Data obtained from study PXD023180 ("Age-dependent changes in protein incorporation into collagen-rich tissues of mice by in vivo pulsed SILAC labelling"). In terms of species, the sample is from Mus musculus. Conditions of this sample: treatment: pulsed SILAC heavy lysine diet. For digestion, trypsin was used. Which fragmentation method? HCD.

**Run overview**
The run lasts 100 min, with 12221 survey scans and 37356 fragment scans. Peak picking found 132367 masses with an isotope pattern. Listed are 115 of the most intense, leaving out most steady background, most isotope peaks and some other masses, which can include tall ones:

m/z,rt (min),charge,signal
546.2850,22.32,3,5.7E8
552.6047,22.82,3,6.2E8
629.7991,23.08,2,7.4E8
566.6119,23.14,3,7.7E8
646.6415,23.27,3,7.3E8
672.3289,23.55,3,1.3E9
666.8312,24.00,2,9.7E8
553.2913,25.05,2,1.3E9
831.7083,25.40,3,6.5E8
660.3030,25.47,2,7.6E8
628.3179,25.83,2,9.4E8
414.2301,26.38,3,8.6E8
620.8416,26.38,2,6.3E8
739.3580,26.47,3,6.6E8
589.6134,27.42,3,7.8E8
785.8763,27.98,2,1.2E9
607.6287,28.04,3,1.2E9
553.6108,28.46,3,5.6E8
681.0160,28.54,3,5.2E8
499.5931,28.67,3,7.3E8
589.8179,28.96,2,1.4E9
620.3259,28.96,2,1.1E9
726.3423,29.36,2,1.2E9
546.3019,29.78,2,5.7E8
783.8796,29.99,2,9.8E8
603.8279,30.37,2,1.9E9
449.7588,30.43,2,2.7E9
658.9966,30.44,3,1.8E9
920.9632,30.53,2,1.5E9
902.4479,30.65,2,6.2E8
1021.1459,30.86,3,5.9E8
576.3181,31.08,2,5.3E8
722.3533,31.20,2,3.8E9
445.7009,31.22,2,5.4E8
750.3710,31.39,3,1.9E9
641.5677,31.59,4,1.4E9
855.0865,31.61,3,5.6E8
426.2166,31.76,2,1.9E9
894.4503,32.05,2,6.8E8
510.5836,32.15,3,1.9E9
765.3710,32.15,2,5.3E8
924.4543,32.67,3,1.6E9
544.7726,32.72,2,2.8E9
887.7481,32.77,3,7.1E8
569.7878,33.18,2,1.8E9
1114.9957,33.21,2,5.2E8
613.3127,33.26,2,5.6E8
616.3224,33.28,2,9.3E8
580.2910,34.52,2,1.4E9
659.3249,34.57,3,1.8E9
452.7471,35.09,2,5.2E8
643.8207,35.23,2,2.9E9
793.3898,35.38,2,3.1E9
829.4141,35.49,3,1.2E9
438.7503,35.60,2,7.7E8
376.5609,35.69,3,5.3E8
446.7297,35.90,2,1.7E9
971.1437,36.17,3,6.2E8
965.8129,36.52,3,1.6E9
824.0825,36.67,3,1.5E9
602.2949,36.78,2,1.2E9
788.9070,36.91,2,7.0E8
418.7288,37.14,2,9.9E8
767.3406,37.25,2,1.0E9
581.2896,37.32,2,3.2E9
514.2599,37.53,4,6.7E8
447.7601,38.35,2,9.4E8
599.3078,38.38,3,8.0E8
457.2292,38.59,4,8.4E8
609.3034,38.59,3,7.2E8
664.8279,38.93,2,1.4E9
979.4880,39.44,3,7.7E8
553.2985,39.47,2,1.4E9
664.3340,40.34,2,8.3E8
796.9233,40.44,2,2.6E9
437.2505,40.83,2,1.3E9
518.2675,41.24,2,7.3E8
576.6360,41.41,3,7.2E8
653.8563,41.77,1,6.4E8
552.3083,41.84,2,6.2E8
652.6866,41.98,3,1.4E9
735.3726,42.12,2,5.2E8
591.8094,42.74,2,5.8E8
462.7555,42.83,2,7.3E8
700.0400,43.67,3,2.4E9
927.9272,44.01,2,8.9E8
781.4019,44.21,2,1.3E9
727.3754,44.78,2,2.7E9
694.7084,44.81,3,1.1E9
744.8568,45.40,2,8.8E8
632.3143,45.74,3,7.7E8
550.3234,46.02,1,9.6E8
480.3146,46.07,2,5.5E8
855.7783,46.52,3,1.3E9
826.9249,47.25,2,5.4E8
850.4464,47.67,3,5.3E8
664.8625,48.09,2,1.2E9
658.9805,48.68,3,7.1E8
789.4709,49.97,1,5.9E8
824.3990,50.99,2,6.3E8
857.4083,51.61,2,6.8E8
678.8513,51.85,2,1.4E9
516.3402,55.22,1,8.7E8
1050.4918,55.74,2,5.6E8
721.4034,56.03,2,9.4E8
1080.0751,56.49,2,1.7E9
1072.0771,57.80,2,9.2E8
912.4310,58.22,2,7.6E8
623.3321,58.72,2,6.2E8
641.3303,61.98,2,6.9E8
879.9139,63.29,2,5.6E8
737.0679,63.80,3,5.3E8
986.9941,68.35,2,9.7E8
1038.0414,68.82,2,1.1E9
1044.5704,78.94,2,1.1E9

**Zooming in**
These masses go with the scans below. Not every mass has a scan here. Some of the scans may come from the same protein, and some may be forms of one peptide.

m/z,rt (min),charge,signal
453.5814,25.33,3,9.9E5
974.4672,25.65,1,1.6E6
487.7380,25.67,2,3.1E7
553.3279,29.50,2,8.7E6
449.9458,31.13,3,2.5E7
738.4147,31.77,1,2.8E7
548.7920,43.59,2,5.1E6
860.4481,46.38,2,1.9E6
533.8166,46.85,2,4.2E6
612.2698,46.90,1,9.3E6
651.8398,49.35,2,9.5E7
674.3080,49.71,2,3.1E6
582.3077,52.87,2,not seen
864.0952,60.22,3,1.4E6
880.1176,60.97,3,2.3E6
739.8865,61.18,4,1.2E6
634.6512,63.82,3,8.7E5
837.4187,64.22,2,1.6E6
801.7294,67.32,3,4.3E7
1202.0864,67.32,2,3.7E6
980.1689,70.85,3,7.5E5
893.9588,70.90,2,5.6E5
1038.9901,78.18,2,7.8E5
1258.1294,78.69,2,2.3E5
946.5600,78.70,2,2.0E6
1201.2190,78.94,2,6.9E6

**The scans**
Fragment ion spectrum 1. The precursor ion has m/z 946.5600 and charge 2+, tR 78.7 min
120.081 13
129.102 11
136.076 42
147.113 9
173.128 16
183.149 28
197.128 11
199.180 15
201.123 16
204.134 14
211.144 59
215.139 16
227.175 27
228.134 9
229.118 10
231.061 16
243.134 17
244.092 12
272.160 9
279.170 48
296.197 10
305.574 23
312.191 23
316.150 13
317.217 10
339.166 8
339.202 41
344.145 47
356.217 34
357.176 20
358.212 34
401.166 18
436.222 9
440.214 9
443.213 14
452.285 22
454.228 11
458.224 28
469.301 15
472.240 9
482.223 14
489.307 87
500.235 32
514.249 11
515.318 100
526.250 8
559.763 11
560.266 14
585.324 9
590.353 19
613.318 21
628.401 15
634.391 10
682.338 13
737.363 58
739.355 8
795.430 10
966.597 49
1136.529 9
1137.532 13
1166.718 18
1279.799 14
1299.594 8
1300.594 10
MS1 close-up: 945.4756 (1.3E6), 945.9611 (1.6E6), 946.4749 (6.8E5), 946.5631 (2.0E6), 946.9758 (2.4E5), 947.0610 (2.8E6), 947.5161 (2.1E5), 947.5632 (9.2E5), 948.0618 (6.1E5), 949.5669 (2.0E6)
Assignment: DDLVGIISLPLQIPTLGK, probability 99%
Source protein: Ryanodine receptor 1 (Ryr1, E9PZQ0)
Peak labels: 129.102 -> y1-H2O | 147.113 -> y1 | 204.134 -> y2 | 231.061 -> b2 | 272.160 -> int TLG | 312.191 -> int IPT | 316.150 -> a3 | 317.217 -> y3 | 339.202 -> int PLQ | 344.145 -> b3 | 443.213 -> b4 | 452.285 -> int LPLQ | 472.240 -> a5 | 482.223 -> b5-H2O | 500.235 -> b5 | 515.318 -> y5 | 585.324 -> a6 | 613.318 -> b6 | 628.401 -> y6 | 795.430 -> b8-H2O | 966.597 -> y9 | 1166.718 -> y11 | 1279.799 -> y12

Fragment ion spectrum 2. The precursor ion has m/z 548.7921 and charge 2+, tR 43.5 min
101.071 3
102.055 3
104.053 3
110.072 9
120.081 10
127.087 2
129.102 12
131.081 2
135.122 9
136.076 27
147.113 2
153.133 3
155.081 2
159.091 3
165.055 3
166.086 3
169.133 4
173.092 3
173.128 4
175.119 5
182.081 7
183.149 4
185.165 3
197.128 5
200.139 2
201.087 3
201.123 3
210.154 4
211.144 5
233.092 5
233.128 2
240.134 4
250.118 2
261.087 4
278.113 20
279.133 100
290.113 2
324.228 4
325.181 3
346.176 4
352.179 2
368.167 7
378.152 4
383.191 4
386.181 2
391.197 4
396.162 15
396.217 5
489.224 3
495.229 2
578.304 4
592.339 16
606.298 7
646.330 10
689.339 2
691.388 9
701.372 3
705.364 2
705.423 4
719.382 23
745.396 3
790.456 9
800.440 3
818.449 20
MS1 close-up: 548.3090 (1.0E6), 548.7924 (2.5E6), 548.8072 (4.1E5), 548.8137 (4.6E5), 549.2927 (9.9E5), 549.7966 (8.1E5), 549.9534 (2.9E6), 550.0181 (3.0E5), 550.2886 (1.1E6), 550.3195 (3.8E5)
Assignment: GGGSHPLLVPY, probability 99%
Source protein: Ryanodine receptor 1 (Ryr1, E9PZQ0) (or a close relative)
Peak labels: 110.072 -> imm. H | 136.076 -> imm. Y | 169.133 -> int VP-CO | 182.081 -> y1 | 183.149 -> int PL-CO | 197.128 -> int VP | 211.144 -> int PL | 279.133 -> y2 | 324.228 -> int PLL | 368.167 -> a5 | 378.152 -> b5-H2O | 396.162 -> b5 | 578.304 -> a7 | 606.298 -> b7 | 691.388 -> a8 | 701.372 -> b8-H2O | 719.382 -> b8 | 790.456 -> a9 | 800.440 -> b9-H2O | 818.449 -> b9

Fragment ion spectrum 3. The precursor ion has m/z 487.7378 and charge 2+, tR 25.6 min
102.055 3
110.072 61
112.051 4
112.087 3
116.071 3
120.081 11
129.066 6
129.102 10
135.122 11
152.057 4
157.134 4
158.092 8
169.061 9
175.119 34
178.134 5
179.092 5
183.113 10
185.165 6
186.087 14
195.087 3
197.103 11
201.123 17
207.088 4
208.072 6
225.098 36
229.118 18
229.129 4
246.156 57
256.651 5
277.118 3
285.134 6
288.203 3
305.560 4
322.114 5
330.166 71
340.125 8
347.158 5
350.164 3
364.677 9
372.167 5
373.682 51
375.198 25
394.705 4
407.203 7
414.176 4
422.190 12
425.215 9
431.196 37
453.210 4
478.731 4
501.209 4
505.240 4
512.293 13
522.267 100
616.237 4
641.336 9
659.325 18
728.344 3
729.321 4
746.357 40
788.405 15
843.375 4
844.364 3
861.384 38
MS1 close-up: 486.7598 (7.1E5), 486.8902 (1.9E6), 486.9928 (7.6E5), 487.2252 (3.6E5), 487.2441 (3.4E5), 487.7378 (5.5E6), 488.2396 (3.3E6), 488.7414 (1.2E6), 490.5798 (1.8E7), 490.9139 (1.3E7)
Assignment: IDSHFEAR, probability 99%
Source protein: Troponin T, fast skeletal muscle (Tnnt3, Q9QZ47)
Peak labels: 102.055 -> imm. E | 110.072 -> imm. H | 112.087 -> imm. R-NH3 | 120.081 -> imm. F | 158.092 -> y1-NH3 | 175.119 -> y1 | 197.103 -> int SH-CO | 201.123 -> a2 | 207.088 -> int SH-H2O | 225.098 -> int SH | 229.118 -> b2 | 229.129 -> y2-NH3 | 246.156 -> y2 | 277.118 -> int FE | 285.134 -> int HF | 322.114 -> int DSH-H2O | 330.166 -> y5++ | 340.125 -> int DSH | 364.677 -> y6-H2O++ | 372.167 -> int SHF | 373.682 -> y6++ | 375.198 -> y3 | 414.176 -> int HFE | 422.190 -> y7-H2O++ | 425.215 -> a4 | 431.196 -> y7++ | 453.210 -> b4 | 478.731 -> prec-H2O++ | 501.209 -> int SHFE | 505.240 -> y4-NH3 | 522.267 -> y4 | 659.325 -> y5 | 728.344 -> y6-H2O | 729.321 -> b6 | 746.357 -> y6 | 843.375 -> y7-H2O | 844.364 -> y7-NH3 | 861.384 -> y7

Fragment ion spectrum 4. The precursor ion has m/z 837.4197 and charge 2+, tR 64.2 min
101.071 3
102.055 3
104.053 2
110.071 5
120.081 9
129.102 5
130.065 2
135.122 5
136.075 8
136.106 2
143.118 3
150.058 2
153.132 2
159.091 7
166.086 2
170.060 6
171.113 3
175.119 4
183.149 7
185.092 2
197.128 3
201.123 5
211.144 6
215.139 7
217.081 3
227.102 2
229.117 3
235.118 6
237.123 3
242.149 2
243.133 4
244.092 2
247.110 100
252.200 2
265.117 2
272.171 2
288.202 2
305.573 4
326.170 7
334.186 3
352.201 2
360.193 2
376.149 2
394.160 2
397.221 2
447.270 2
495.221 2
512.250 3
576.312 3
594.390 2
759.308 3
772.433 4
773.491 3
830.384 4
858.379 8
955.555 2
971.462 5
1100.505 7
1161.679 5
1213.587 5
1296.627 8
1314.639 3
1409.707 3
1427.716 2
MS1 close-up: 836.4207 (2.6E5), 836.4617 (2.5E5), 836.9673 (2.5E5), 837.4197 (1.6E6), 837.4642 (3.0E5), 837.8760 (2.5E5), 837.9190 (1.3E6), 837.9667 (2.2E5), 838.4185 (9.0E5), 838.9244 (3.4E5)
Assignment: YTEMPHVIEITLPM, probability 99%
Source protein: Ryanodine receptor 1 (Ryr1, E9PZQ0)
Peak labels: 102.055 -> imm. E | 104.053 -> imm. M | 110.071 -> imm. H | 136.075 -> imm. Y | 150.058 -> y1 | 183.149 -> int LP-CO | 197.128 -> int IT-H2O | 211.144 -> int LP | 215.139 -> int IT | 235.118 -> int PH | 237.123 -> a2 | 243.133 -> int IE | 247.110 -> y2 | 265.117 -> b2 | 334.186 -> int PHV | 360.193 -> y3 | 376.149 -> b3-H2O | 394.160 -> b3 | 447.270 -> int PHVI | 576.312 -> int PHVIE | 759.308 -> b6 | 830.384 -> a7 | 858.379 -> b7 | 971.462 -> b8 | 1100.505 -> b9 | 1213.587 -> b10 | 1296.627 -> b11-H2O | 1314.639 -> b11 | 1409.707 -> y12 | 1427.716 -> b12

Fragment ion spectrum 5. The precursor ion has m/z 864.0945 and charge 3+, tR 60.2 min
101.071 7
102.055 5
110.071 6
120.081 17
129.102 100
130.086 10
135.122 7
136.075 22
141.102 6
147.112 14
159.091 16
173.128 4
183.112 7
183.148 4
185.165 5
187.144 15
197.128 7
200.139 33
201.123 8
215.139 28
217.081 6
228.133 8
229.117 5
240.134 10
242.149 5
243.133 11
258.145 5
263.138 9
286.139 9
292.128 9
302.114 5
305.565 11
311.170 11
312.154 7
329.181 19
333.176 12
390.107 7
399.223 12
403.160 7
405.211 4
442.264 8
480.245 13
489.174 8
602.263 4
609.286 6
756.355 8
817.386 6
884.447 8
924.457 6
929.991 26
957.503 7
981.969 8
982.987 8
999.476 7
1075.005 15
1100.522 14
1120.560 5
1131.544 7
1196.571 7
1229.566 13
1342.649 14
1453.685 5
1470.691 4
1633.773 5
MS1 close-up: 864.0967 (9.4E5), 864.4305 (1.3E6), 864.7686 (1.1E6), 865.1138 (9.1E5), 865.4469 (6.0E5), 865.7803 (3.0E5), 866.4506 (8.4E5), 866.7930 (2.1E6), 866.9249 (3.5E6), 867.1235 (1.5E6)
Assignment: AKELWDTLYQLETDKFEFGEK, probability 99%
Source protein: Troponin T, fast skeletal muscle (Tnnt3, Q9QZ47)
Peak labels: 101.071 -> imm. Q | 102.055 -> imm. E | 120.081 -> imm. F | 129.102 -> y1-H2O | 130.086 -> y1-NH3 | 136.075 -> imm. Y | 147.112 -> y1 | 159.091 -> imm. W | 183.112 -> b2-NH3 | 187.144 -> int TL-CO | 197.128 -> int TL-H2O | 200.139 -> b2 | 215.139 -> int TL | 217.081 -> int DT | 242.149 -> int QL | 243.133 -> int EL | 258.145 -> y2-H2O | 292.128 -> int YQ | 302.114 -> int WD | 311.170 -> b3-H2O | 312.154 -> b3-NH3 | 329.181 -> b3 | 333.176 -> y3 | 403.160 -> int WDT | 405.211 -> int LYQ | 442.264 -> b4 | 480.245 -> y4 | 609.286 -> y5 | 756.355 -> y6 | 817.386 -> y13++ | 884.447 -> y7 | 924.457 -> y15++ | 957.503 -> b8 | 981.969 -> y16++ | 982.987 -> b16-NH3++ | 999.476 -> y8 | 1075.005 -> y17++ | 1100.522 -> y9 | 1120.560 -> b9 | 1131.544 -> y18++ | 1229.566 -> y10 | 1342.649 -> y11 | 1453.685 -> y12-NH3 | 1633.773 -> y13

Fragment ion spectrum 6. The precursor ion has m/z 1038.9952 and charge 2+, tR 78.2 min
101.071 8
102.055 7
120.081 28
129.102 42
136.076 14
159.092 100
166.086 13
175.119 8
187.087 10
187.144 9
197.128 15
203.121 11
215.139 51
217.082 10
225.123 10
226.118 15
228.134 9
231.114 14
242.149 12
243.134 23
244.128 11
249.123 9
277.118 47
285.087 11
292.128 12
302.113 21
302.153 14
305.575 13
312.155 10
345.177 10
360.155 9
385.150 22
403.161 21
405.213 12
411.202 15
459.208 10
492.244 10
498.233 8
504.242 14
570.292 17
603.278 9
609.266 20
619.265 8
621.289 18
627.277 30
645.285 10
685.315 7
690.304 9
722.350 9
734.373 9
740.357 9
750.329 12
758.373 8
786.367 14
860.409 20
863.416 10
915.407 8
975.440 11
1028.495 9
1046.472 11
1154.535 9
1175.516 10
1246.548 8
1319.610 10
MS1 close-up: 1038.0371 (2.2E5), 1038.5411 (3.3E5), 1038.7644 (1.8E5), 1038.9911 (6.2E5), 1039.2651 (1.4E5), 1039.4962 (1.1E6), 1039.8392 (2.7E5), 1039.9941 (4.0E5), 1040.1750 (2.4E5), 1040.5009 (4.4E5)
Assignment: ELWDTLYQLETDKFEF, probability 99%
Source protein: Troponin T, fast skeletal muscle (Tnnt3, Q9QZ47)
Peak labels: 101.071 -> imm. Q | 102.055 -> a1 | 120.081 -> imm. F | 136.076 -> imm. Y | 159.092 -> imm. W | 166.086 -> y1 | 215.139 -> a2 | 217.082 -> int DT | 225.123 -> b2-H2O | 242.149 -> int QL | 243.134 -> b2 | 244.128 -> int DK | 277.118 -> y2-H2O | 292.128 -> int YQ | 302.113 -> int WD | 345.177 -> int TDK | 385.150 -> int WDT-H2O | 403.161 -> int WDT | 405.213 -> int LYQ | 411.202 -> b3-H2O | 459.208 -> int LETD | 492.244 -> int TDKF | 570.292 -> y4 | 627.277 -> b5-H2O | 645.285 -> b5 | 685.315 -> y5 | 740.357 -> b6-H2O | 758.373 -> b6 | 786.367 -> y6 | 915.407 -> y7 | 1028.495 -> y8 | 1319.610 -> y10

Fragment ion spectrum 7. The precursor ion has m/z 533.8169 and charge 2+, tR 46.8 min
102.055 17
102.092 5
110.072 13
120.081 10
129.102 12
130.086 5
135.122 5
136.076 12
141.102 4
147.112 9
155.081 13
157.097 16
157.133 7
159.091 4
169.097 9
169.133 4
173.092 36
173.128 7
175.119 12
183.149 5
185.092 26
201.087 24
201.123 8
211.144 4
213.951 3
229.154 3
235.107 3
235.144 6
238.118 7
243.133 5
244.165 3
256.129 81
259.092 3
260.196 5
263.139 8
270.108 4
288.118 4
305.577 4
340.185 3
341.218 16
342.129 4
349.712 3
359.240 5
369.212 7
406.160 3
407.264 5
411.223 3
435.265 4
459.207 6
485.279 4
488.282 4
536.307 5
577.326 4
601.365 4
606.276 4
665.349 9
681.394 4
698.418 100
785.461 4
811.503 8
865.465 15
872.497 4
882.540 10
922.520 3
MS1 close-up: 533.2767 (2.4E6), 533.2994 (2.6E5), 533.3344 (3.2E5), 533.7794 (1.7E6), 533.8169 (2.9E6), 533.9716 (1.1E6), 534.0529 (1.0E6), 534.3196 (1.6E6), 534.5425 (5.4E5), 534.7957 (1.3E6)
Assignment: SPAIPLEALR, probability 99%
Source protein: Ryanodine receptor 1 (Ryr1, E9PZQ0)
Peak labels: 102.055 -> imm. E | 141.102 -> int PA-CO | 157.097 -> a2 | 169.097 -> int PA | 173.092 -> int EA-CO | 175.119 -> y1 | 183.149 -> int IP-CO | 185.092 -> b2 | 201.087 -> int EA | 211.144 -> int IP | 238.118 -> b3-H2O | 243.133 -> int LE | 256.129 -> b3 | 340.185 -> int PLE | 341.218 -> a4 | 349.712 -> y6++ | 359.240 -> y3 | 369.212 -> b4 | 411.223 -> int PLEA | 488.282 -> y4 | 601.365 -> y5 | 681.394 -> y6-NH3 | 698.418 -> y6 | 811.503 -> y7 | 882.540 -> y8

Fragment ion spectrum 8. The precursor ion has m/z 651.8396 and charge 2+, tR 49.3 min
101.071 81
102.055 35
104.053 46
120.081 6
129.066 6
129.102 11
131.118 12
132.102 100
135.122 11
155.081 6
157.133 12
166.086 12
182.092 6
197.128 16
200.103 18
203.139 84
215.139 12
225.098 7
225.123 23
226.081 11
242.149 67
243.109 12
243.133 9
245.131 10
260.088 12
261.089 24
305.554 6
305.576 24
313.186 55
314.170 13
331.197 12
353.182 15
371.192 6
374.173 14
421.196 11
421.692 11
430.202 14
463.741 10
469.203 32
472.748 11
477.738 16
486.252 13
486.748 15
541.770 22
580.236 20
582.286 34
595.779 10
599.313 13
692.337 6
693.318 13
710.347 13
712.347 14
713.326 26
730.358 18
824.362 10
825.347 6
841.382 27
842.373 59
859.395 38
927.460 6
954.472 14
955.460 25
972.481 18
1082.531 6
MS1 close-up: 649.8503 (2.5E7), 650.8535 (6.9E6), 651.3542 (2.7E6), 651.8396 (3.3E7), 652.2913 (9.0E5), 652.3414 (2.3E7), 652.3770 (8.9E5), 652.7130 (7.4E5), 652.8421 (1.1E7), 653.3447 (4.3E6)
Assignment: QNKDLMELQAL, probability 99%
Source protein: Troponin T, fast skeletal muscle (Tnnt3, Q9QZ47)
Peak labels: 101.071 -> a1 | 102.055 -> imm. E | 104.053 -> imm. M | 132.102 -> y1 | 200.103 -> int QA | 203.139 -> y2 | 215.139 -> int EL-CO | 225.098 -> b2-H2O | 225.123 -> int EL-H2O | 226.081 -> b2-NH3 | 242.149 -> int LQ | 243.109 -> b2 | 243.133 -> int EL | 245.131 -> int LM | 261.089 -> int ME | 313.186 -> y3-H2O | 314.170 -> y3-NH3 | 331.197 -> y3 | 353.182 -> int ELQ-H2O | 371.192 -> int ELQ | 374.173 -> int LME | 421.196 -> b7-H2O++ | 421.692 -> b7-NH3++ | 430.202 -> b7++ | 469.203 -> b4-NH3 | 477.738 -> b8-H2O++ | 486.748 -> b8++ | 541.770 -> b9-H2O++ | 582.286 -> b5-NH3 | 599.313 -> b5 | 712.347 -> b6-H2O | 713.326 -> b6-NH3 | 730.358 -> b6 | 841.382 -> b7-H2O | 842.373 -> b7-NH3 | 859.395 -> b7 | 954.472 -> b8-H2O | 955.460 -> b8-NH3 | 972.481 -> b8 | 1082.531 -> b9-H2O

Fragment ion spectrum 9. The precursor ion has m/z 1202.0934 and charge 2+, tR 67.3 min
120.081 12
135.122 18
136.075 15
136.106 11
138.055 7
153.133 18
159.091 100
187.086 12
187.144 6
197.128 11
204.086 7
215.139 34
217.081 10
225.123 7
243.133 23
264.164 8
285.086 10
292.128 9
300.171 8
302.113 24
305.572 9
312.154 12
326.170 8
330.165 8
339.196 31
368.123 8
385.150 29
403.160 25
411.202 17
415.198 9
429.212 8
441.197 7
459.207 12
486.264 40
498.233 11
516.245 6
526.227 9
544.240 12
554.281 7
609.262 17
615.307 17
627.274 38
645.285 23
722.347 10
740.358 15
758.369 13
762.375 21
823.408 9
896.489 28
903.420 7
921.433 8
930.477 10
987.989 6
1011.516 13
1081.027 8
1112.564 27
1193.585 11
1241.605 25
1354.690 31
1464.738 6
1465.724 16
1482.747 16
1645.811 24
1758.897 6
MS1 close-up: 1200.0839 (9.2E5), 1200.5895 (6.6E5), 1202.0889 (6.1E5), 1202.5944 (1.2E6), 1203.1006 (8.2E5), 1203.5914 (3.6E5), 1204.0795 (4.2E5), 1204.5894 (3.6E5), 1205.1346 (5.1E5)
Against scan 6, the neutral mass is about 326.20 Da heavier. Recurring here: scan 6's b2, b5 and b6. Moved by the same mass: scan 6's y4 to 896.489 (y7 here), y5 to 1011.516 (y8 here), y6 to 1112.564 (y9 here), y7 to 1241.605 (y10 here), y8 to 1354.690 (y11 here).
Assignment: ELWDTLYQLETDK[Label:13C(6)]FEFGEK[Label:13C(6)], probability 99%
Source protein: Troponin T, fast skeletal muscle (Tnnt3, Q9QZ47)
Peak labels: 120.081 -> imm. F | 135.122 -> y1-H2O | 136.075 -> imm. Y | 136.106 -> y1-NH3 | 153.133 -> y1 | 159.091 -> imm. W | 215.139 -> a2 | 217.081 -> int DT | 225.123 -> b2-H2O | 243.133 -> b2 | 264.164 -> y2-H2O | 292.128 -> int YQ | 300.171 -> int LW | 302.113 -> int WD | 312.154 -> int DTL-H2O | 330.165 -> int DTL | 339.196 -> y3 | 385.150 -> int WDT-H2O | 403.160 -> int WDT | 411.202 -> b3-H2O | 415.198 -> int LWD | 429.212 -> b3 | 459.207 -> int LETD | 486.264 -> y4 | 516.245 -> a4 | 526.227 -> b4-H2O | 544.240 -> b4 | 615.307 -> y5 | 627.274 -> b5-H2O | 645.285 -> b5 | 740.358 -> b6-H2O | 758.369 -> b6 | 762.375 -> y6 | 823.408 -> y13++ | 896.489 -> y7 | 903.420 -> b7-H2O | 921.433 -> b7 | 930.477 -> y15++ | 987.989 -> y16++ | 1011.516 -> y8 | 1081.027 -> y17++ | 1112.564 -> y9 | 1193.585 -> prec-NH3++ | 1241.605 -> y10 | 1354.690 -> y11 | 1464.738 -> y12-H2O | 1465.724 -> y12-NH3 | 1482.747 -> y12 | 1645.811 -> y13 | 1758.897 -> y14

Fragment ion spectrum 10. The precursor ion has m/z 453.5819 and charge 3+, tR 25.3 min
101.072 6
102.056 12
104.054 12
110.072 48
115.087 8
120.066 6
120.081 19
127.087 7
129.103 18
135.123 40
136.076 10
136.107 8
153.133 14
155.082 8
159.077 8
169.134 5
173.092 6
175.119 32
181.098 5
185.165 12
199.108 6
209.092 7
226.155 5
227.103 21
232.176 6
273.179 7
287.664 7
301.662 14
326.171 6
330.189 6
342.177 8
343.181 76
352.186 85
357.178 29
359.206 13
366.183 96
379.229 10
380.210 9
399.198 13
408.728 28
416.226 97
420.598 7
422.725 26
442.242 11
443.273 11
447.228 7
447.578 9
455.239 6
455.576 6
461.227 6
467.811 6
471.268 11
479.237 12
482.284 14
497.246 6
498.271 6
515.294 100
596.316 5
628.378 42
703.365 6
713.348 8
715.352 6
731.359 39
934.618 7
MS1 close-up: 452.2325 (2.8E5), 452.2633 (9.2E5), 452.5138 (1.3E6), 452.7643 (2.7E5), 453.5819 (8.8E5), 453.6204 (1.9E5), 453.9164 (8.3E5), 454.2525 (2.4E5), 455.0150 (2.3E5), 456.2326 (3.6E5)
Assignment: EGPRGPHLVGPSR, probability 99%
Source protein: Ryanodine receptor 1 (Ryr1, E9PZQ0)
Peak labels: 102.056 -> a1 | 110.072 -> imm. H | 127.087 -> int GP-CO | 155.082 -> int GP | 159.077 -> a2 | 175.119 -> y1 | 342.177 -> y3-NH3 | 357.178 -> b7-H2O++ | 359.206 -> y3 | 366.183 -> b7++ | 399.198 -> y4-NH3 | 416.226 -> y4 | 422.725 -> b8++ | 447.578 -> prec-H2O+++ | 479.237 -> b5-H2O | 497.246 -> b5 | 498.271 -> y5-NH3 | 515.294 -> y5 | 628.378 -> y6 | 703.365 -> a7 | 713.348 -> b7-H2O | 731.359 -> b7

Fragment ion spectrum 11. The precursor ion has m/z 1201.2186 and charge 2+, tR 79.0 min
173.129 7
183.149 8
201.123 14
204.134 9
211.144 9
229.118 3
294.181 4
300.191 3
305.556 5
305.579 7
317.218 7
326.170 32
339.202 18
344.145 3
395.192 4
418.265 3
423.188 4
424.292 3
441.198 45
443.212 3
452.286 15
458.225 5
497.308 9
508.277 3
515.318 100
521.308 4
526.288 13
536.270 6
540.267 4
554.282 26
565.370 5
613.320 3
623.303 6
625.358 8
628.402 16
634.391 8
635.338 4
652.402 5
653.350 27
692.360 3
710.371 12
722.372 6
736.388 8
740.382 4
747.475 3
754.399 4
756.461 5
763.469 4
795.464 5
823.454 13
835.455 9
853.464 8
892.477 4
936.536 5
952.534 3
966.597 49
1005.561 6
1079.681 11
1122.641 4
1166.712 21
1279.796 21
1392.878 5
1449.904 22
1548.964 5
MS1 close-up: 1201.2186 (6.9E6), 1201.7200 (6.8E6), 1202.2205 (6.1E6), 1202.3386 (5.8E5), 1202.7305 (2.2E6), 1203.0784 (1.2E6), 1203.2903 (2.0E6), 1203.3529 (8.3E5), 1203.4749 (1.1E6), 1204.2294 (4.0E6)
Against scan 1, this peptide measures about 509.32 Da heavier. Recurring here: that scan's y2, y3, y5, y6, y9, y11 and y12. Moved by the same mass: that scan's b2 to 740.382 (b7 here), b3 to 853.464 (b8 here), b4 to 952.534 (b9 here), b6 to 1122.641 (b11 here).
Assignment: SLVPLDDLVGIISLPLQIPTLGK, probability 99%
Source protein: Ryanodine receptor 1 (Ryr1, E9PZQ0)
Peak labels: 173.129 -> a2 | 183.149 -> int PL-CO | 201.123 -> b2 | 204.134 -> y2 | 211.144 -> int PL | 229.118 -> int LD | 300.191 -> b3 | 317.218 -> y3 | 326.170 -> int PLD | 339.202 -> int PLQ | 344.145 -> int LDD | 418.265 -> y4 | 441.198 -> int PLDD | 443.212 -> int DDLV | 452.286 -> int LPLQ | 497.308 -> y5-H2O | 515.318 -> y5 | 554.282 -> int PLDDL | 625.358 -> b6 | 628.402 -> y6 | 653.350 -> int PLDDLV | 722.372 -> b7-H2O | 740.382 -> b7 | 756.461 -> y7 | 835.455 -> b8-H2O | 853.464 -> b8 | 952.534 -> b9 | 966.597 -> y9 | 1079.681 -> y10 | 1122.641 -> b11 | 1166.712 -> y11 | 1279.796 -> y12 | 1392.878 -> y13 | 1449.904 -> y14 | 1548.964 -> y15

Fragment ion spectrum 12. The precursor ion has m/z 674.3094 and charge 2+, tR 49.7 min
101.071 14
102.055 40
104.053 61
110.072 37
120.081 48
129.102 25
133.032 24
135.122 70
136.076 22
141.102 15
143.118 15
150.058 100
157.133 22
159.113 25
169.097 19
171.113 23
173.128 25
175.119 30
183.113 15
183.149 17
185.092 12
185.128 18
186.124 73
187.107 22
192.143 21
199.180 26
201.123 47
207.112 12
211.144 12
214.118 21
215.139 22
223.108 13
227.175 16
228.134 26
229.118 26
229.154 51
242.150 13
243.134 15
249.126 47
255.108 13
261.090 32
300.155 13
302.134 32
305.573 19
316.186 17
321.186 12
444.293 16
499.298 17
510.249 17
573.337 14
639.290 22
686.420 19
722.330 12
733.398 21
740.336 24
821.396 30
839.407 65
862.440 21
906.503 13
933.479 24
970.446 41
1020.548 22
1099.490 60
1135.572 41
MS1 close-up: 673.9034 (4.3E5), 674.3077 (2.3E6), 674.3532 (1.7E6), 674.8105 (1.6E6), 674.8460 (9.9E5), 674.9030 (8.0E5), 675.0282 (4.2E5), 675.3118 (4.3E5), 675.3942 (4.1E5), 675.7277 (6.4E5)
Assignment: ALGMHETVMEVM, probability 99%
Source protein: Ryanodine receptor 1 (Ryr1, E9PZQ0) (or a close relative)
Peak labels: 102.055 -> imm. E | 104.053 -> imm. M | 110.072 -> imm. H | 150.058 -> y1 | 157.133 -> a2 | 185.128 -> b2 | 242.150 -> b3 | 249.126 -> y2 | 510.249 -> b5 | 639.290 -> b6 | 722.330 -> b7-H2O | 740.336 -> b7 | 821.396 -> b8-H2O | 839.407 -> b8 | 970.446 -> b9 | 1099.490 -> b10

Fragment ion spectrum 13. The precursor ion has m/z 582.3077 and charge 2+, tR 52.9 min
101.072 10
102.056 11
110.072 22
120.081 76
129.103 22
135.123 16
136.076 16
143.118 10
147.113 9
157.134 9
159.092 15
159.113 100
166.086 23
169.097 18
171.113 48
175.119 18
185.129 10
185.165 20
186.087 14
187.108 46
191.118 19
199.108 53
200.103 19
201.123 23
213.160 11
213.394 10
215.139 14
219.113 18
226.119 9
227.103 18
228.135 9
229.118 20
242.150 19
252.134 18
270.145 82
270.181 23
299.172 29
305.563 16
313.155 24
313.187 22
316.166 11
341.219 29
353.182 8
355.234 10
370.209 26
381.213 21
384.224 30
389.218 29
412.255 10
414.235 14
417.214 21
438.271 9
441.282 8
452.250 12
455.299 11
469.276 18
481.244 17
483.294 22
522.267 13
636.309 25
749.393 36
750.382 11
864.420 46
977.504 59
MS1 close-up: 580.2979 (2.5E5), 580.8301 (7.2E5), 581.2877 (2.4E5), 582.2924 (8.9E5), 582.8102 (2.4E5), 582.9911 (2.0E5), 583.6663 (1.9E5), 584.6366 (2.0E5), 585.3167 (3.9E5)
Assignment: SVLDLNAFER, probability 99%
Source protein: Ryanodine receptor 1 (Ryr1, E9PZQ0) (or a close relative)
Peak labels: 102.056 -> imm. E | 120.081 -> imm. F | 159.113 -> a2 | 169.097 -> b2-H2O | 175.119 -> y1 | 187.108 -> b2 | 299.172 -> int LNA | 522.267 -> y4 | 636.309 -> y5 | 749.393 -> y6 | 864.420 -> y7 | 977.504 -> y8

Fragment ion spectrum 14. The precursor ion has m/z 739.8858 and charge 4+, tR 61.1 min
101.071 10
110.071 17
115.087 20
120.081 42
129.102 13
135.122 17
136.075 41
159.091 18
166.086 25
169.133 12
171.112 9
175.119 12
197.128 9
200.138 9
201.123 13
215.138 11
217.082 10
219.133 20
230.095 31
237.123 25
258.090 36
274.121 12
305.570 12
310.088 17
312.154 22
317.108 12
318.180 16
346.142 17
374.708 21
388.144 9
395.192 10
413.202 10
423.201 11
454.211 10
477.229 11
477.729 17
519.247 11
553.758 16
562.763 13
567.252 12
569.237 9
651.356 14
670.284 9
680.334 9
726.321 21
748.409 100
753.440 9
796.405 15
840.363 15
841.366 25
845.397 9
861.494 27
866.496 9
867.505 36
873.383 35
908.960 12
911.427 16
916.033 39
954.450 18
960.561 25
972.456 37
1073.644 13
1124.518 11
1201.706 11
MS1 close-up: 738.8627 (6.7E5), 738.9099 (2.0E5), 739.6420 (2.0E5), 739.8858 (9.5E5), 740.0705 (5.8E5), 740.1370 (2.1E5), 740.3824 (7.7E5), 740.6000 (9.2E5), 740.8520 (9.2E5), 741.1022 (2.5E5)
Assignment: C[Carbamidomethyl]LSHLDFVPC[Carbamidomethyl]PVDTIQIVLPPHLER picked at isotope +1, probability 90%
Source protein: Ryanodine receptor 1 (Ryr1, E9PZQ0)
Peak labels: 101.071 -> imm. Q | 110.071 -> imm. H | 120.081 -> imm. F | 175.119 -> y1 | 274.121 -> b2 | 312.154 -> int PVD | 374.708 -> y6++ | 413.202 -> int PVDT | 454.211 -> int VPC[Carbamidomethyl]P | 477.729 -> b8-H2O++ | 569.237 -> int PC[Carbamidomethyl]PVD | 651.356 -> y5 | 670.284 -> int PC[Carbamidomethyl]PVDT | 726.321 -> b6 | 748.409 -> y6 | 845.397 -> a7 | 861.494 -> y7 | 873.383 -> b7 | 954.450 -> b8-H2O | 960.561 -> y8 | 972.456 -> b8 | 1073.644 -> y9 | 1201.706 -> y10

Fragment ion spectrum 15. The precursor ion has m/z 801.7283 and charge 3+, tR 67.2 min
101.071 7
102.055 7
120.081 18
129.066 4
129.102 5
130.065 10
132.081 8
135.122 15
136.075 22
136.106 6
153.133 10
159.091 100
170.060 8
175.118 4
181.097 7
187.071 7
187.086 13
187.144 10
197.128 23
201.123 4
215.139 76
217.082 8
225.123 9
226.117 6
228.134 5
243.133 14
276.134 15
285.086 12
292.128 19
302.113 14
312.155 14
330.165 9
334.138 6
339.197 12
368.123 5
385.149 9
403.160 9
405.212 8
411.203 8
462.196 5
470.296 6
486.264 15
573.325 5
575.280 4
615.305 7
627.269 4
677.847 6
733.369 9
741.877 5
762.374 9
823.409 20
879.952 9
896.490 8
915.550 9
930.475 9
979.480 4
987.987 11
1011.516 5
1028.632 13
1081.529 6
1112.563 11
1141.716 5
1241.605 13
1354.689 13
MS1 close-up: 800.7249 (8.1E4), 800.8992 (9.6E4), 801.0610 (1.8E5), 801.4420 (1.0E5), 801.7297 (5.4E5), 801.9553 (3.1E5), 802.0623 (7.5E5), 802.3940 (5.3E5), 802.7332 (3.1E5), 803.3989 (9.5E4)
Same neutral mass as scan 9, in a different charge state and at about the same time. The peaks in common include that scan's y7, y8, y9, y10, y11, y13++, y15++ and y16++.
Assignment: ELWDTLYQLETDK[Label:13C(6)]FEFGEK[Label:13C(6)], probability 99%
Source protein: Troponin T, fast skeletal muscle (Tnnt3, Q9QZ47)
Peak labels: 101.071 -> imm. Q | 102.055 -> a1 | 120.081 -> imm. F | 135.122 -> y1-H2O | 136.075 -> imm. Y | 136.106 -> y1-NH3 | 153.133 -> y1 | 159.091 -> imm. W | 187.071 -> int GE | 215.139 -> a2 | 217.082 -> int DT | 225.123 -> b2-H2O | 243.133 -> b2 | 292.128 -> int YQ | 302.113 -> int WD | 312.155 -> int DTL-H2O | 330.165 -> int DTL | 334.138 -> int EFG | 339.197 -> y3 | 385.149 -> int WDT-H2O | 403.160 -> int WDT | 405.212 -> int LYQ | 411.203 -> b3-H2O | 486.264 -> y4 | 615.305 -> y5 | 627.269 -> b5-H2O | 677.847 -> y11++ | 733.369 -> y12-NH3++ | 741.877 -> y12++ | 762.374 -> y6 | 823.409 -> y13++ | 879.952 -> y14++ | 896.490 -> y7 | 930.475 -> y15++ | 979.480 -> y16-NH3++ | 987.987 -> y16++ | 1011.516 -> y8 | 1112.563 -> y9 | 1241.605 -> y10 | 1354.689 -> y11

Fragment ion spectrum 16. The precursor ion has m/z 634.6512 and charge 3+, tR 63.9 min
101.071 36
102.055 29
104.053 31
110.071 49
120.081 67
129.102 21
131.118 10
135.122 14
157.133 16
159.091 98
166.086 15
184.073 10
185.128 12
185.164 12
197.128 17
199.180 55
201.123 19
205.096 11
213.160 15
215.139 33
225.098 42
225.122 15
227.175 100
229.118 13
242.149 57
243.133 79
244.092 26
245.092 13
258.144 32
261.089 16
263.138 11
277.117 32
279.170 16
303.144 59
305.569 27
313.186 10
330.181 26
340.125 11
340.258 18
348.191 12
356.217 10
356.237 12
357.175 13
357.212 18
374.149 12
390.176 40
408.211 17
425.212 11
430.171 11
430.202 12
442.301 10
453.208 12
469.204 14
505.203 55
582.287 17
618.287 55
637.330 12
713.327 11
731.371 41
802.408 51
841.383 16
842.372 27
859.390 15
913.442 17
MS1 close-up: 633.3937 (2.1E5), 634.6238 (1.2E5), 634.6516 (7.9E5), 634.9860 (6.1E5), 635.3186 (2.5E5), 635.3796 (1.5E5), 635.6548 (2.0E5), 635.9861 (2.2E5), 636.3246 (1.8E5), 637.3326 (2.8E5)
Against scan 8, this peptide measures about 599.27 Da heavier. Shared peaks include that scan's b7 and b7++. Moved by the same mass: that scan's y1 to 731.371 (y6 here), y2 to 802.408 (y7 here).
Assignment: QNKDLMELQALIDSHF, probability 99%
Source protein: Troponin T, fast skeletal muscle (Tnnt3, Q9QZ47)
Peak labels: 101.071 -> a1 | 102.055 -> imm. E | 104.053 -> imm. M | 110.071 -> imm. H | 120.081 -> imm. F | 166.086 -> y1 | 225.098 -> b2-H2O | 303.144 -> y2 | 313.186 -> int LQA | 340.125 -> int DSH | 357.212 -> int KDL | 390.176 -> y3 | 430.202 -> b7++ | 453.208 -> int IDSH | 469.204 -> b4-NH3 | 505.203 -> y4 | 582.287 -> b5-NH3 | 618.287 -> y5 | 713.327 -> b6-NH3 | 731.371 -> y6 | 802.408 -> y7 | 841.383 -> b7-H2O | 842.372 -> b7-NH3 | 859.390 -> b7 | 913.442 -> y8-NH3

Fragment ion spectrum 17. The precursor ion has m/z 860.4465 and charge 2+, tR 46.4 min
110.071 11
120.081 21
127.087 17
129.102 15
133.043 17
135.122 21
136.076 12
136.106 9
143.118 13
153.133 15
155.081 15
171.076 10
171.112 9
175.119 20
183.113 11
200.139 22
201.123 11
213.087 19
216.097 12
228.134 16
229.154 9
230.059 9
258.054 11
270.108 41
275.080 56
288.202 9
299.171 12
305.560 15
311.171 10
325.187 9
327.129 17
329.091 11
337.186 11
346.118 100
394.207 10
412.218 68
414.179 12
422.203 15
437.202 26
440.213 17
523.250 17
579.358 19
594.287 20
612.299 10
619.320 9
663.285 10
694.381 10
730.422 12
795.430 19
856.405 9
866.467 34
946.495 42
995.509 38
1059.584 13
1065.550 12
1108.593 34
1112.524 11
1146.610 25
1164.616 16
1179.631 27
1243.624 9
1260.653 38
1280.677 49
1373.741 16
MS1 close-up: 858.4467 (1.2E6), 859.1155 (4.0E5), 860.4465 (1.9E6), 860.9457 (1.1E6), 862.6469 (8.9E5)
Assignment: GPDGLTALEATDNQAIK[Label:13C(6)], probability 99%
Source protein: Myotrophin (Mtpn, P62774)
Peak labels: 127.087 -> a2 | 135.122 -> y1-H2O | 136.106 -> y1-NH3 | 153.133 -> y1 | 155.081 -> b2 | 270.108 -> b3 | 327.129 -> b4 | 412.218 -> a5 | 422.203 -> b5-H2O | 440.213 -> b5 | 523.250 -> b6-H2O | 579.358 -> y5 | 594.287 -> b7-H2O | 612.299 -> b7 | 694.381 -> y6 | 795.430 -> y7 | 866.467 -> y8 | 995.509 -> y9 | 1108.593 -> y10 | 1179.631 -> y11 | 1280.677 -> y12

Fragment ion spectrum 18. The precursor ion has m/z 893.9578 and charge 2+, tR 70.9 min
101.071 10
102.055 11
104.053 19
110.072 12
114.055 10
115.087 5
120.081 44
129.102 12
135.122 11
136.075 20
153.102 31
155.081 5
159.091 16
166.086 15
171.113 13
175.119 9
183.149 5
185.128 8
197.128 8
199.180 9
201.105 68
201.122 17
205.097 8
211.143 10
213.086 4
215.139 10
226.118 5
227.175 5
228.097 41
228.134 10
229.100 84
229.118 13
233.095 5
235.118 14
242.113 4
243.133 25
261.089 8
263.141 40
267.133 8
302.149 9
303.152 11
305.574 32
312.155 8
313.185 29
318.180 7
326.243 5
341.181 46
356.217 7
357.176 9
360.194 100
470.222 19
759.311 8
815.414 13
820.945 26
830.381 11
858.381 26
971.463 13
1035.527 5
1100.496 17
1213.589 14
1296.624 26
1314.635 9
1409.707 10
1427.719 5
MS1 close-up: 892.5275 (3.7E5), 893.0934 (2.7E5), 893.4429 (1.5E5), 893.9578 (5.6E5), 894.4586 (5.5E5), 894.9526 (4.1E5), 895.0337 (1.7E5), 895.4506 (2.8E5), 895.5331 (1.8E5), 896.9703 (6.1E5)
Compared with scan 4, the neutral mass is about 113.08 Da heavier. Shared peaks include scan 4's b6, b7, b8, b9, b10, b11 and b12. Shifted by that mass: scan 4's y1 to 263.141 (y2 here), y2 to 360.194 (y3 here).
Assignment: YTEMPHVIEITLPML, probability 99%
Source protein: Ryanodine receptor 1 (Ryr1, E9PZQ0)
Peak labels: 102.055 -> imm. E | 104.053 -> imm. M | 110.072 -> imm. H | 136.075 -> imm. Y | 263.141 -> y2 | 356.217 -> int IEI | 360.194 -> y3 | 759.311 -> b6 | 830.381 -> a7 | 858.381 -> b7 | 971.463 -> b8 | 1100.496 -> b9 | 1213.589 -> b10 | 1296.624 -> b11-H2O | 1314.635 -> b11 | 1409.707 -> b12-H2O | 1427.719 -> b12

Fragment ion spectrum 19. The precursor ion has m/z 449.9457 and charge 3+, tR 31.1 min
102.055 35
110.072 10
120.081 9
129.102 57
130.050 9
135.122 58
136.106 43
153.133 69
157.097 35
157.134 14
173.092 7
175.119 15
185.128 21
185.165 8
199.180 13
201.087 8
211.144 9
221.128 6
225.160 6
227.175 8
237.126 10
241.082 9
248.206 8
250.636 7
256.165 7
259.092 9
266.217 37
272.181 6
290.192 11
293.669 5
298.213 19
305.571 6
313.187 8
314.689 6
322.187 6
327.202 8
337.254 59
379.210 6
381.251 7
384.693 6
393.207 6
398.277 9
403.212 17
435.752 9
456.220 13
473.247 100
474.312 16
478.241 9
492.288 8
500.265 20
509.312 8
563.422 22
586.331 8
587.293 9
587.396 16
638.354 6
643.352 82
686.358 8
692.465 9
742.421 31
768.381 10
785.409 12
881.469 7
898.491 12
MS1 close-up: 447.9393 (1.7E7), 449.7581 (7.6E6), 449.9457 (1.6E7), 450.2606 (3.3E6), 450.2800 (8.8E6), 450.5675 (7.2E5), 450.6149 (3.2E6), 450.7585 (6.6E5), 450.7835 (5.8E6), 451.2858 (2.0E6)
Assignment: K[Label:13C(6)]K[Label:13C(6)]EEEELIALK[Label:13C(6)], probability 99%
Source protein: Troponin T, fast skeletal muscle (Tnnt3, Q9QZ47) (or a close relative)
Peak labels: 102.055 -> imm. E | 135.122 -> b2++ | 136.106 -> y1-NH3 | 153.133 -> y1 | 248.206 -> y2-H2O | 266.217 -> y2 | 298.213 -> int LIA | 337.254 -> y3 | 381.251 -> b3-NH3 | 384.693 -> b6-NH3++ | 393.207 -> b6++ | 398.277 -> b3 | 509.312 -> b4-H2O | 563.422 -> y5 | 638.354 -> b5-H2O | 692.465 -> y6 | 768.381 -> b6-NH3 | 785.409 -> b6 | 881.469 -> b7-NH3 | 898.491 -> b7

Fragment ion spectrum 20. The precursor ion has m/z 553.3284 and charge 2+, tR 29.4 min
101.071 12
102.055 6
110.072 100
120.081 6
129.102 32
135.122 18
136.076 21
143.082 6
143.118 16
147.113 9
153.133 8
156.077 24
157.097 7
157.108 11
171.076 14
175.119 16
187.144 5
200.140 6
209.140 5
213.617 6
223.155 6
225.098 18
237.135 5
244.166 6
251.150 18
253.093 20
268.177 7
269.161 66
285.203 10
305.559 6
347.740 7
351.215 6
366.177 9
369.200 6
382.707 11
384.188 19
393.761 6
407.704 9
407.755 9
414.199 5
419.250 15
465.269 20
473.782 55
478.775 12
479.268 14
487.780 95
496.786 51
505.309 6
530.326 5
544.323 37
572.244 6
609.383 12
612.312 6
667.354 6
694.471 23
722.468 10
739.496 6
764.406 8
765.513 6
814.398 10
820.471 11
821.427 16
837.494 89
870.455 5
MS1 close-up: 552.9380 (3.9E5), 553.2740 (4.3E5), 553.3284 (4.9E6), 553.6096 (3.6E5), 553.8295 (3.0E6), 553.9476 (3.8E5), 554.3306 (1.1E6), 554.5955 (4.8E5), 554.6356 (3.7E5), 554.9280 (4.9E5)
Assignment: RKPLNIDHL, probability 99%
Source protein: Troponin T, fast skeletal muscle (Tnnt3, Q9QZ47)
Peak labels: 110.072 -> imm. H | 225.098 -> int DH-CO | 251.150 -> y2-H2O | 253.093 -> int DH | 268.177 -> b2-NH3 | 269.161 -> y2 | 285.203 -> b2 | 366.177 -> y3-H2O | 384.188 -> y3 | 419.250 -> b7++ | 478.775 -> b8-H2O++ | 487.780 -> b8++ | 544.323 -> prec-H2O++ | 609.383 -> b5 | 694.471 -> a6 | 722.468 -> b6 | 820.471 -> b7-NH3 | 837.494 -> b7

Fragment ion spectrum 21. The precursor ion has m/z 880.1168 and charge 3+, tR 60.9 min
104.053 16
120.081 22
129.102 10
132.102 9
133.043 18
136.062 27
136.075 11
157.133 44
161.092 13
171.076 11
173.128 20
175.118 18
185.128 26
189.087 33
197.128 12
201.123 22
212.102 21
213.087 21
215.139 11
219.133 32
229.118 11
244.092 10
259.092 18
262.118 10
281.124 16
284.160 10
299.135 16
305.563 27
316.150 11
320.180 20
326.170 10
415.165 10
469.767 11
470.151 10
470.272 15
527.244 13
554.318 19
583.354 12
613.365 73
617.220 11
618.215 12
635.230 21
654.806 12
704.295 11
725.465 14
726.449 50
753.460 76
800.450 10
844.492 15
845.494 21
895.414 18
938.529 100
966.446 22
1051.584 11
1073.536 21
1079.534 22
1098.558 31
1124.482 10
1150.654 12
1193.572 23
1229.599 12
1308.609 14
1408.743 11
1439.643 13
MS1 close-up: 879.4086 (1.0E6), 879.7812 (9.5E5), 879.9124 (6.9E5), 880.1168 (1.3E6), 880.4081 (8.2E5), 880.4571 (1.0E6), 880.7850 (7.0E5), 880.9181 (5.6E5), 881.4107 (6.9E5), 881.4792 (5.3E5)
Assignment: ERAILGLPNSVEEMC[Carbamidomethyl]PDIPVLER picked at isotope +1, probability 99%
Source protein: Ryanodine receptor 1 (Ryr1, E9PZQ0)
Peak labels: 104.053 -> imm. M | 133.043 -> imm. C(cam) | 175.118 -> y1 | 281.124 -> int PNS-H2O | 299.135 -> int PNS | 316.150 -> int SVE | 326.170 -> int PDI | 469.767 -> y8++ | 470.272 -> b4 | 527.244 -> int PNSVE | 583.354 -> b5 | 613.365 -> y5 | 725.465 -> a7 | 726.449 -> y6 | 753.460 -> b7 | 938.529 -> y8 | 1051.584 -> b10 | 1098.558 -> y9 | 1150.654 -> b11 | 1229.599 -> y10 | 1408.743 -> b13

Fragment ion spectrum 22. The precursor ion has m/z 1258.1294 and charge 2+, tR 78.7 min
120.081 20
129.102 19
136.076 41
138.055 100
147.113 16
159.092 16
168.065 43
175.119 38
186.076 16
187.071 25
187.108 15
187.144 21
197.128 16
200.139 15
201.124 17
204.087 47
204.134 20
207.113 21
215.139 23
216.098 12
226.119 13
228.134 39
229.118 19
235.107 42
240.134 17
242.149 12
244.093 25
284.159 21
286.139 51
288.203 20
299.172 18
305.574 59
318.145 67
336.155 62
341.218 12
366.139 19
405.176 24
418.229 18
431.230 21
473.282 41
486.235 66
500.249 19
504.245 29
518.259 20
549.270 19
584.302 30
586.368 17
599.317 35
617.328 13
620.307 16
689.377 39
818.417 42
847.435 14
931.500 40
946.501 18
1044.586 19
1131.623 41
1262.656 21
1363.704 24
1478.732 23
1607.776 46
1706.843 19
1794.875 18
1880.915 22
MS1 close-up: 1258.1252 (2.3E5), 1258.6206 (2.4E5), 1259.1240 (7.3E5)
Assignment: AYTISVSSVEDTMSLLECLGQIR, probability 99%
Source protein: Ryanodine receptor 1 (Ryr1, E9PZQ0)
Peak labels: 136.076 -> imm. Y | 175.119 -> y1 | 187.108 -> int SV | 187.144 -> int TI-CO | 197.128 -> int TI-H2O | 201.124 -> int IS | 207.113 -> a2 | 215.139 -> int TI | 229.118 -> int VE | 235.107 -> b2 | 242.149 -> int QI | 288.203 -> y2 | 299.172 -> int LGQ | 318.145 -> b3-H2O | 336.155 -> b3 | 431.230 -> b4-H2O | 473.282 -> y4 | 518.259 -> b5-H2O | 586.368 -> y5 | 617.328 -> b6-H2O | 689.377 -> y6 | 818.417 -> y7 | 931.500 -> y8 | 1044.586 -> y9 | 1131.623 -> y10 | 1262.656 -> y11 | 1363.704 -> y12 | 1478.732 -> y13 | 1607.776 -> y14 | 1706.843 -> y15 | 1880.915 -> y17

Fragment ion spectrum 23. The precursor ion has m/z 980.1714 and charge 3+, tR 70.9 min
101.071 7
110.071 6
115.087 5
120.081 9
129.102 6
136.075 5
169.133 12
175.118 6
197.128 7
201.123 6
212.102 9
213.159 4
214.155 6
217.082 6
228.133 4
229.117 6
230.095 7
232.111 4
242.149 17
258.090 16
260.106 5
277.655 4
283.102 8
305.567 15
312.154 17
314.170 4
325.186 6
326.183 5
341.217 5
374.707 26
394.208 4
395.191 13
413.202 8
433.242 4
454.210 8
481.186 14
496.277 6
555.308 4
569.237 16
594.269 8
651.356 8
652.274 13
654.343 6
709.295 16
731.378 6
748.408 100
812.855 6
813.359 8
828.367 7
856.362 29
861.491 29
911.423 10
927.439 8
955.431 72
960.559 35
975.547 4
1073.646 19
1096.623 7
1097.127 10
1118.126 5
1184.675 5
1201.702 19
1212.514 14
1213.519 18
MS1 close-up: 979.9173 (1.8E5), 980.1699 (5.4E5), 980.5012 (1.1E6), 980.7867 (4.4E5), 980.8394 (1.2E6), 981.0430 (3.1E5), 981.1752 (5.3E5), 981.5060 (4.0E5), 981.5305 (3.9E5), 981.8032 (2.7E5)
Assignment: C[Pyro-carbamidomethyl]LSHLDFVPC[Carbamidomethyl]PVDTIQIVLPPHLER, probability 70%
Source protein: Ryanodine receptor 1 (Ryr1, E9PZQ0), if the peptide is right
Peak labels: 101.071 -> imm. Q | 110.071 -> imm. H | 120.081 -> imm. F | 169.133 -> int VP-CO | 175.118 -> y1 | 197.128 -> int VP | 201.123 -> int LS | 213.159 -> int IV | 214.155 -> int IQ-CO | 217.082 -> int DT | 229.117 -> int LD | 230.095 -> int PC[Carbamidomethyl]-CO | 242.149 -> int IQ | 258.090 -> int PC[Carbamidomethyl] | 277.655 -> y4++ | 312.154 -> int PVD | 326.183 -> y5++ | 341.217 -> int QIV | 374.707 -> y6++ | 413.202 -> int PVDT | 454.210 -> int VPC[Carbamidomethyl]P | 481.186 -> b4 | 569.237 -> int PC[Carbamidomethyl]PVD | 594.269 -> b5 | 651.356 -> y5 | 654.343 -> int PVDTIQ | 709.295 -> b6 | 731.378 -> y6-NH3 | 748.408 -> y6 | 812.855 -> b14++ | 813.359 -> b14++ 13C | 828.367 -> a7 | 856.362 -> b7 | 861.491 -> y7 | 927.439 -> a8 | 955.431 -> b8 | 960.559 -> y8 | 1073.646 -> y9 | 1184.675 -> y10-NH3 | 1201.702 -> y10 | 1212.514 -> b10 | 1213.519 -> b10 13C

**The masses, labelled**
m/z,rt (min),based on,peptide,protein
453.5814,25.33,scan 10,EGPRGPHLVGPSR,Ryr1
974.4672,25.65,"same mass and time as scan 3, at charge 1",IDSHFEAR,Tnnt3
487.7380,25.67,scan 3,IDSHFEAR,Tnnt3
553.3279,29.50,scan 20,RKPLNIDHL,Tnnt3
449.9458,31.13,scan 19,K[Label:13C(6)]K[Label:13C(6)]EEEELIALK[Label:13C(6)],Tnnt3 (or a close relative)
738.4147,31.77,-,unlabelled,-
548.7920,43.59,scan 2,GGGSHPLLVPY,Ryr1 (or a close relative)
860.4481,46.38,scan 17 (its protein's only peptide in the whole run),GPDGLTALEATDNQAIK[Label:13C(6)],Mtpn (rests on one peptide)
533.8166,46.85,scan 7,SPAIPLEALR,Ryr1
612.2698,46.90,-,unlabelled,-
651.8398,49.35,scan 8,QNKDLMELQAL,Tnnt3
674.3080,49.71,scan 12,ALGMHETVMEVM,Ryr1 (or a close relative)
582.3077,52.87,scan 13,SVLDLNAFER,Ryr1 (or a close relative)
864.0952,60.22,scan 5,AKELWDTLYQLETDKFEFGEK,Tnnt3
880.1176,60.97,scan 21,ERAILGLPNSVEEMC[Carbamidomethyl]PDIPVLER picked at isotope +1,Ryr1
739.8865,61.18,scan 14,C[Carbamidomethyl]LSHLDFVPC[Carbamidomethyl]PVDTIQIVLPPHLER picked at isotope +1,Ryr1
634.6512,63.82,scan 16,QNKDLMELQALIDSHF,Tnnt3
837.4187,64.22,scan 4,YTEMPHVIEITLPM,Ryr1
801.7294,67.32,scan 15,ELWDTLYQLETDK[Label:13C(6)]FEFGEK[Label:13C(6)],Tnnt3
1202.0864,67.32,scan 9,ELWDTLYQLETDK[Label:13C(6)]FEFGEK[Label:13C(6)],Tnnt3
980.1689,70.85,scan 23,C[Pyro-carbamidomethyl]LSHLDFVPC[Carbamidomethyl]PVDTIQIVLPPHLER (uncertain),"Ryr1, if the peptide is right"
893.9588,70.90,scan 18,YTEMPHVIEITLPML,Ryr1
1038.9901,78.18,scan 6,ELWDTLYQLETDKFEF,Tnnt3
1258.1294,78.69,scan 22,AYTISVSSVEDTMSLLECLGQIR,Ryr1
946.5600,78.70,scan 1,DDLVGIISLPLQIPTLGK,Ryr1
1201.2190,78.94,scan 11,SLVPLDDLVGIISLPLQIPTLGK,Ryr1

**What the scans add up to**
- Scans 1, 2, 4, 7, 10, 11, 12, 13, 14, 18, 21 and 22: 12 peptides of Ryanodine receptor 1 (Ryr1, E9PZQ0). These scans cover residues 833-870, 1801-1810, 2142-2164, 2201-2212, 2460-2482, 2899-2909, 3227-3249, 3264-3278 and 3843-3852 of its 5035 residues. 3 of the peptides could also come from a close relative. Scan 23 may belong here too.
- Scans 3, 5, 6, 8, 9, 15, 16, 19 and 20: 8 peptides of Troponin T, fast skeletal muscle (Tnnt3, Q9QZ47). These scans cover residues 78-107, 197-205 and 214-234 of its 272 residues. 1 of the peptides could also come from a close relative.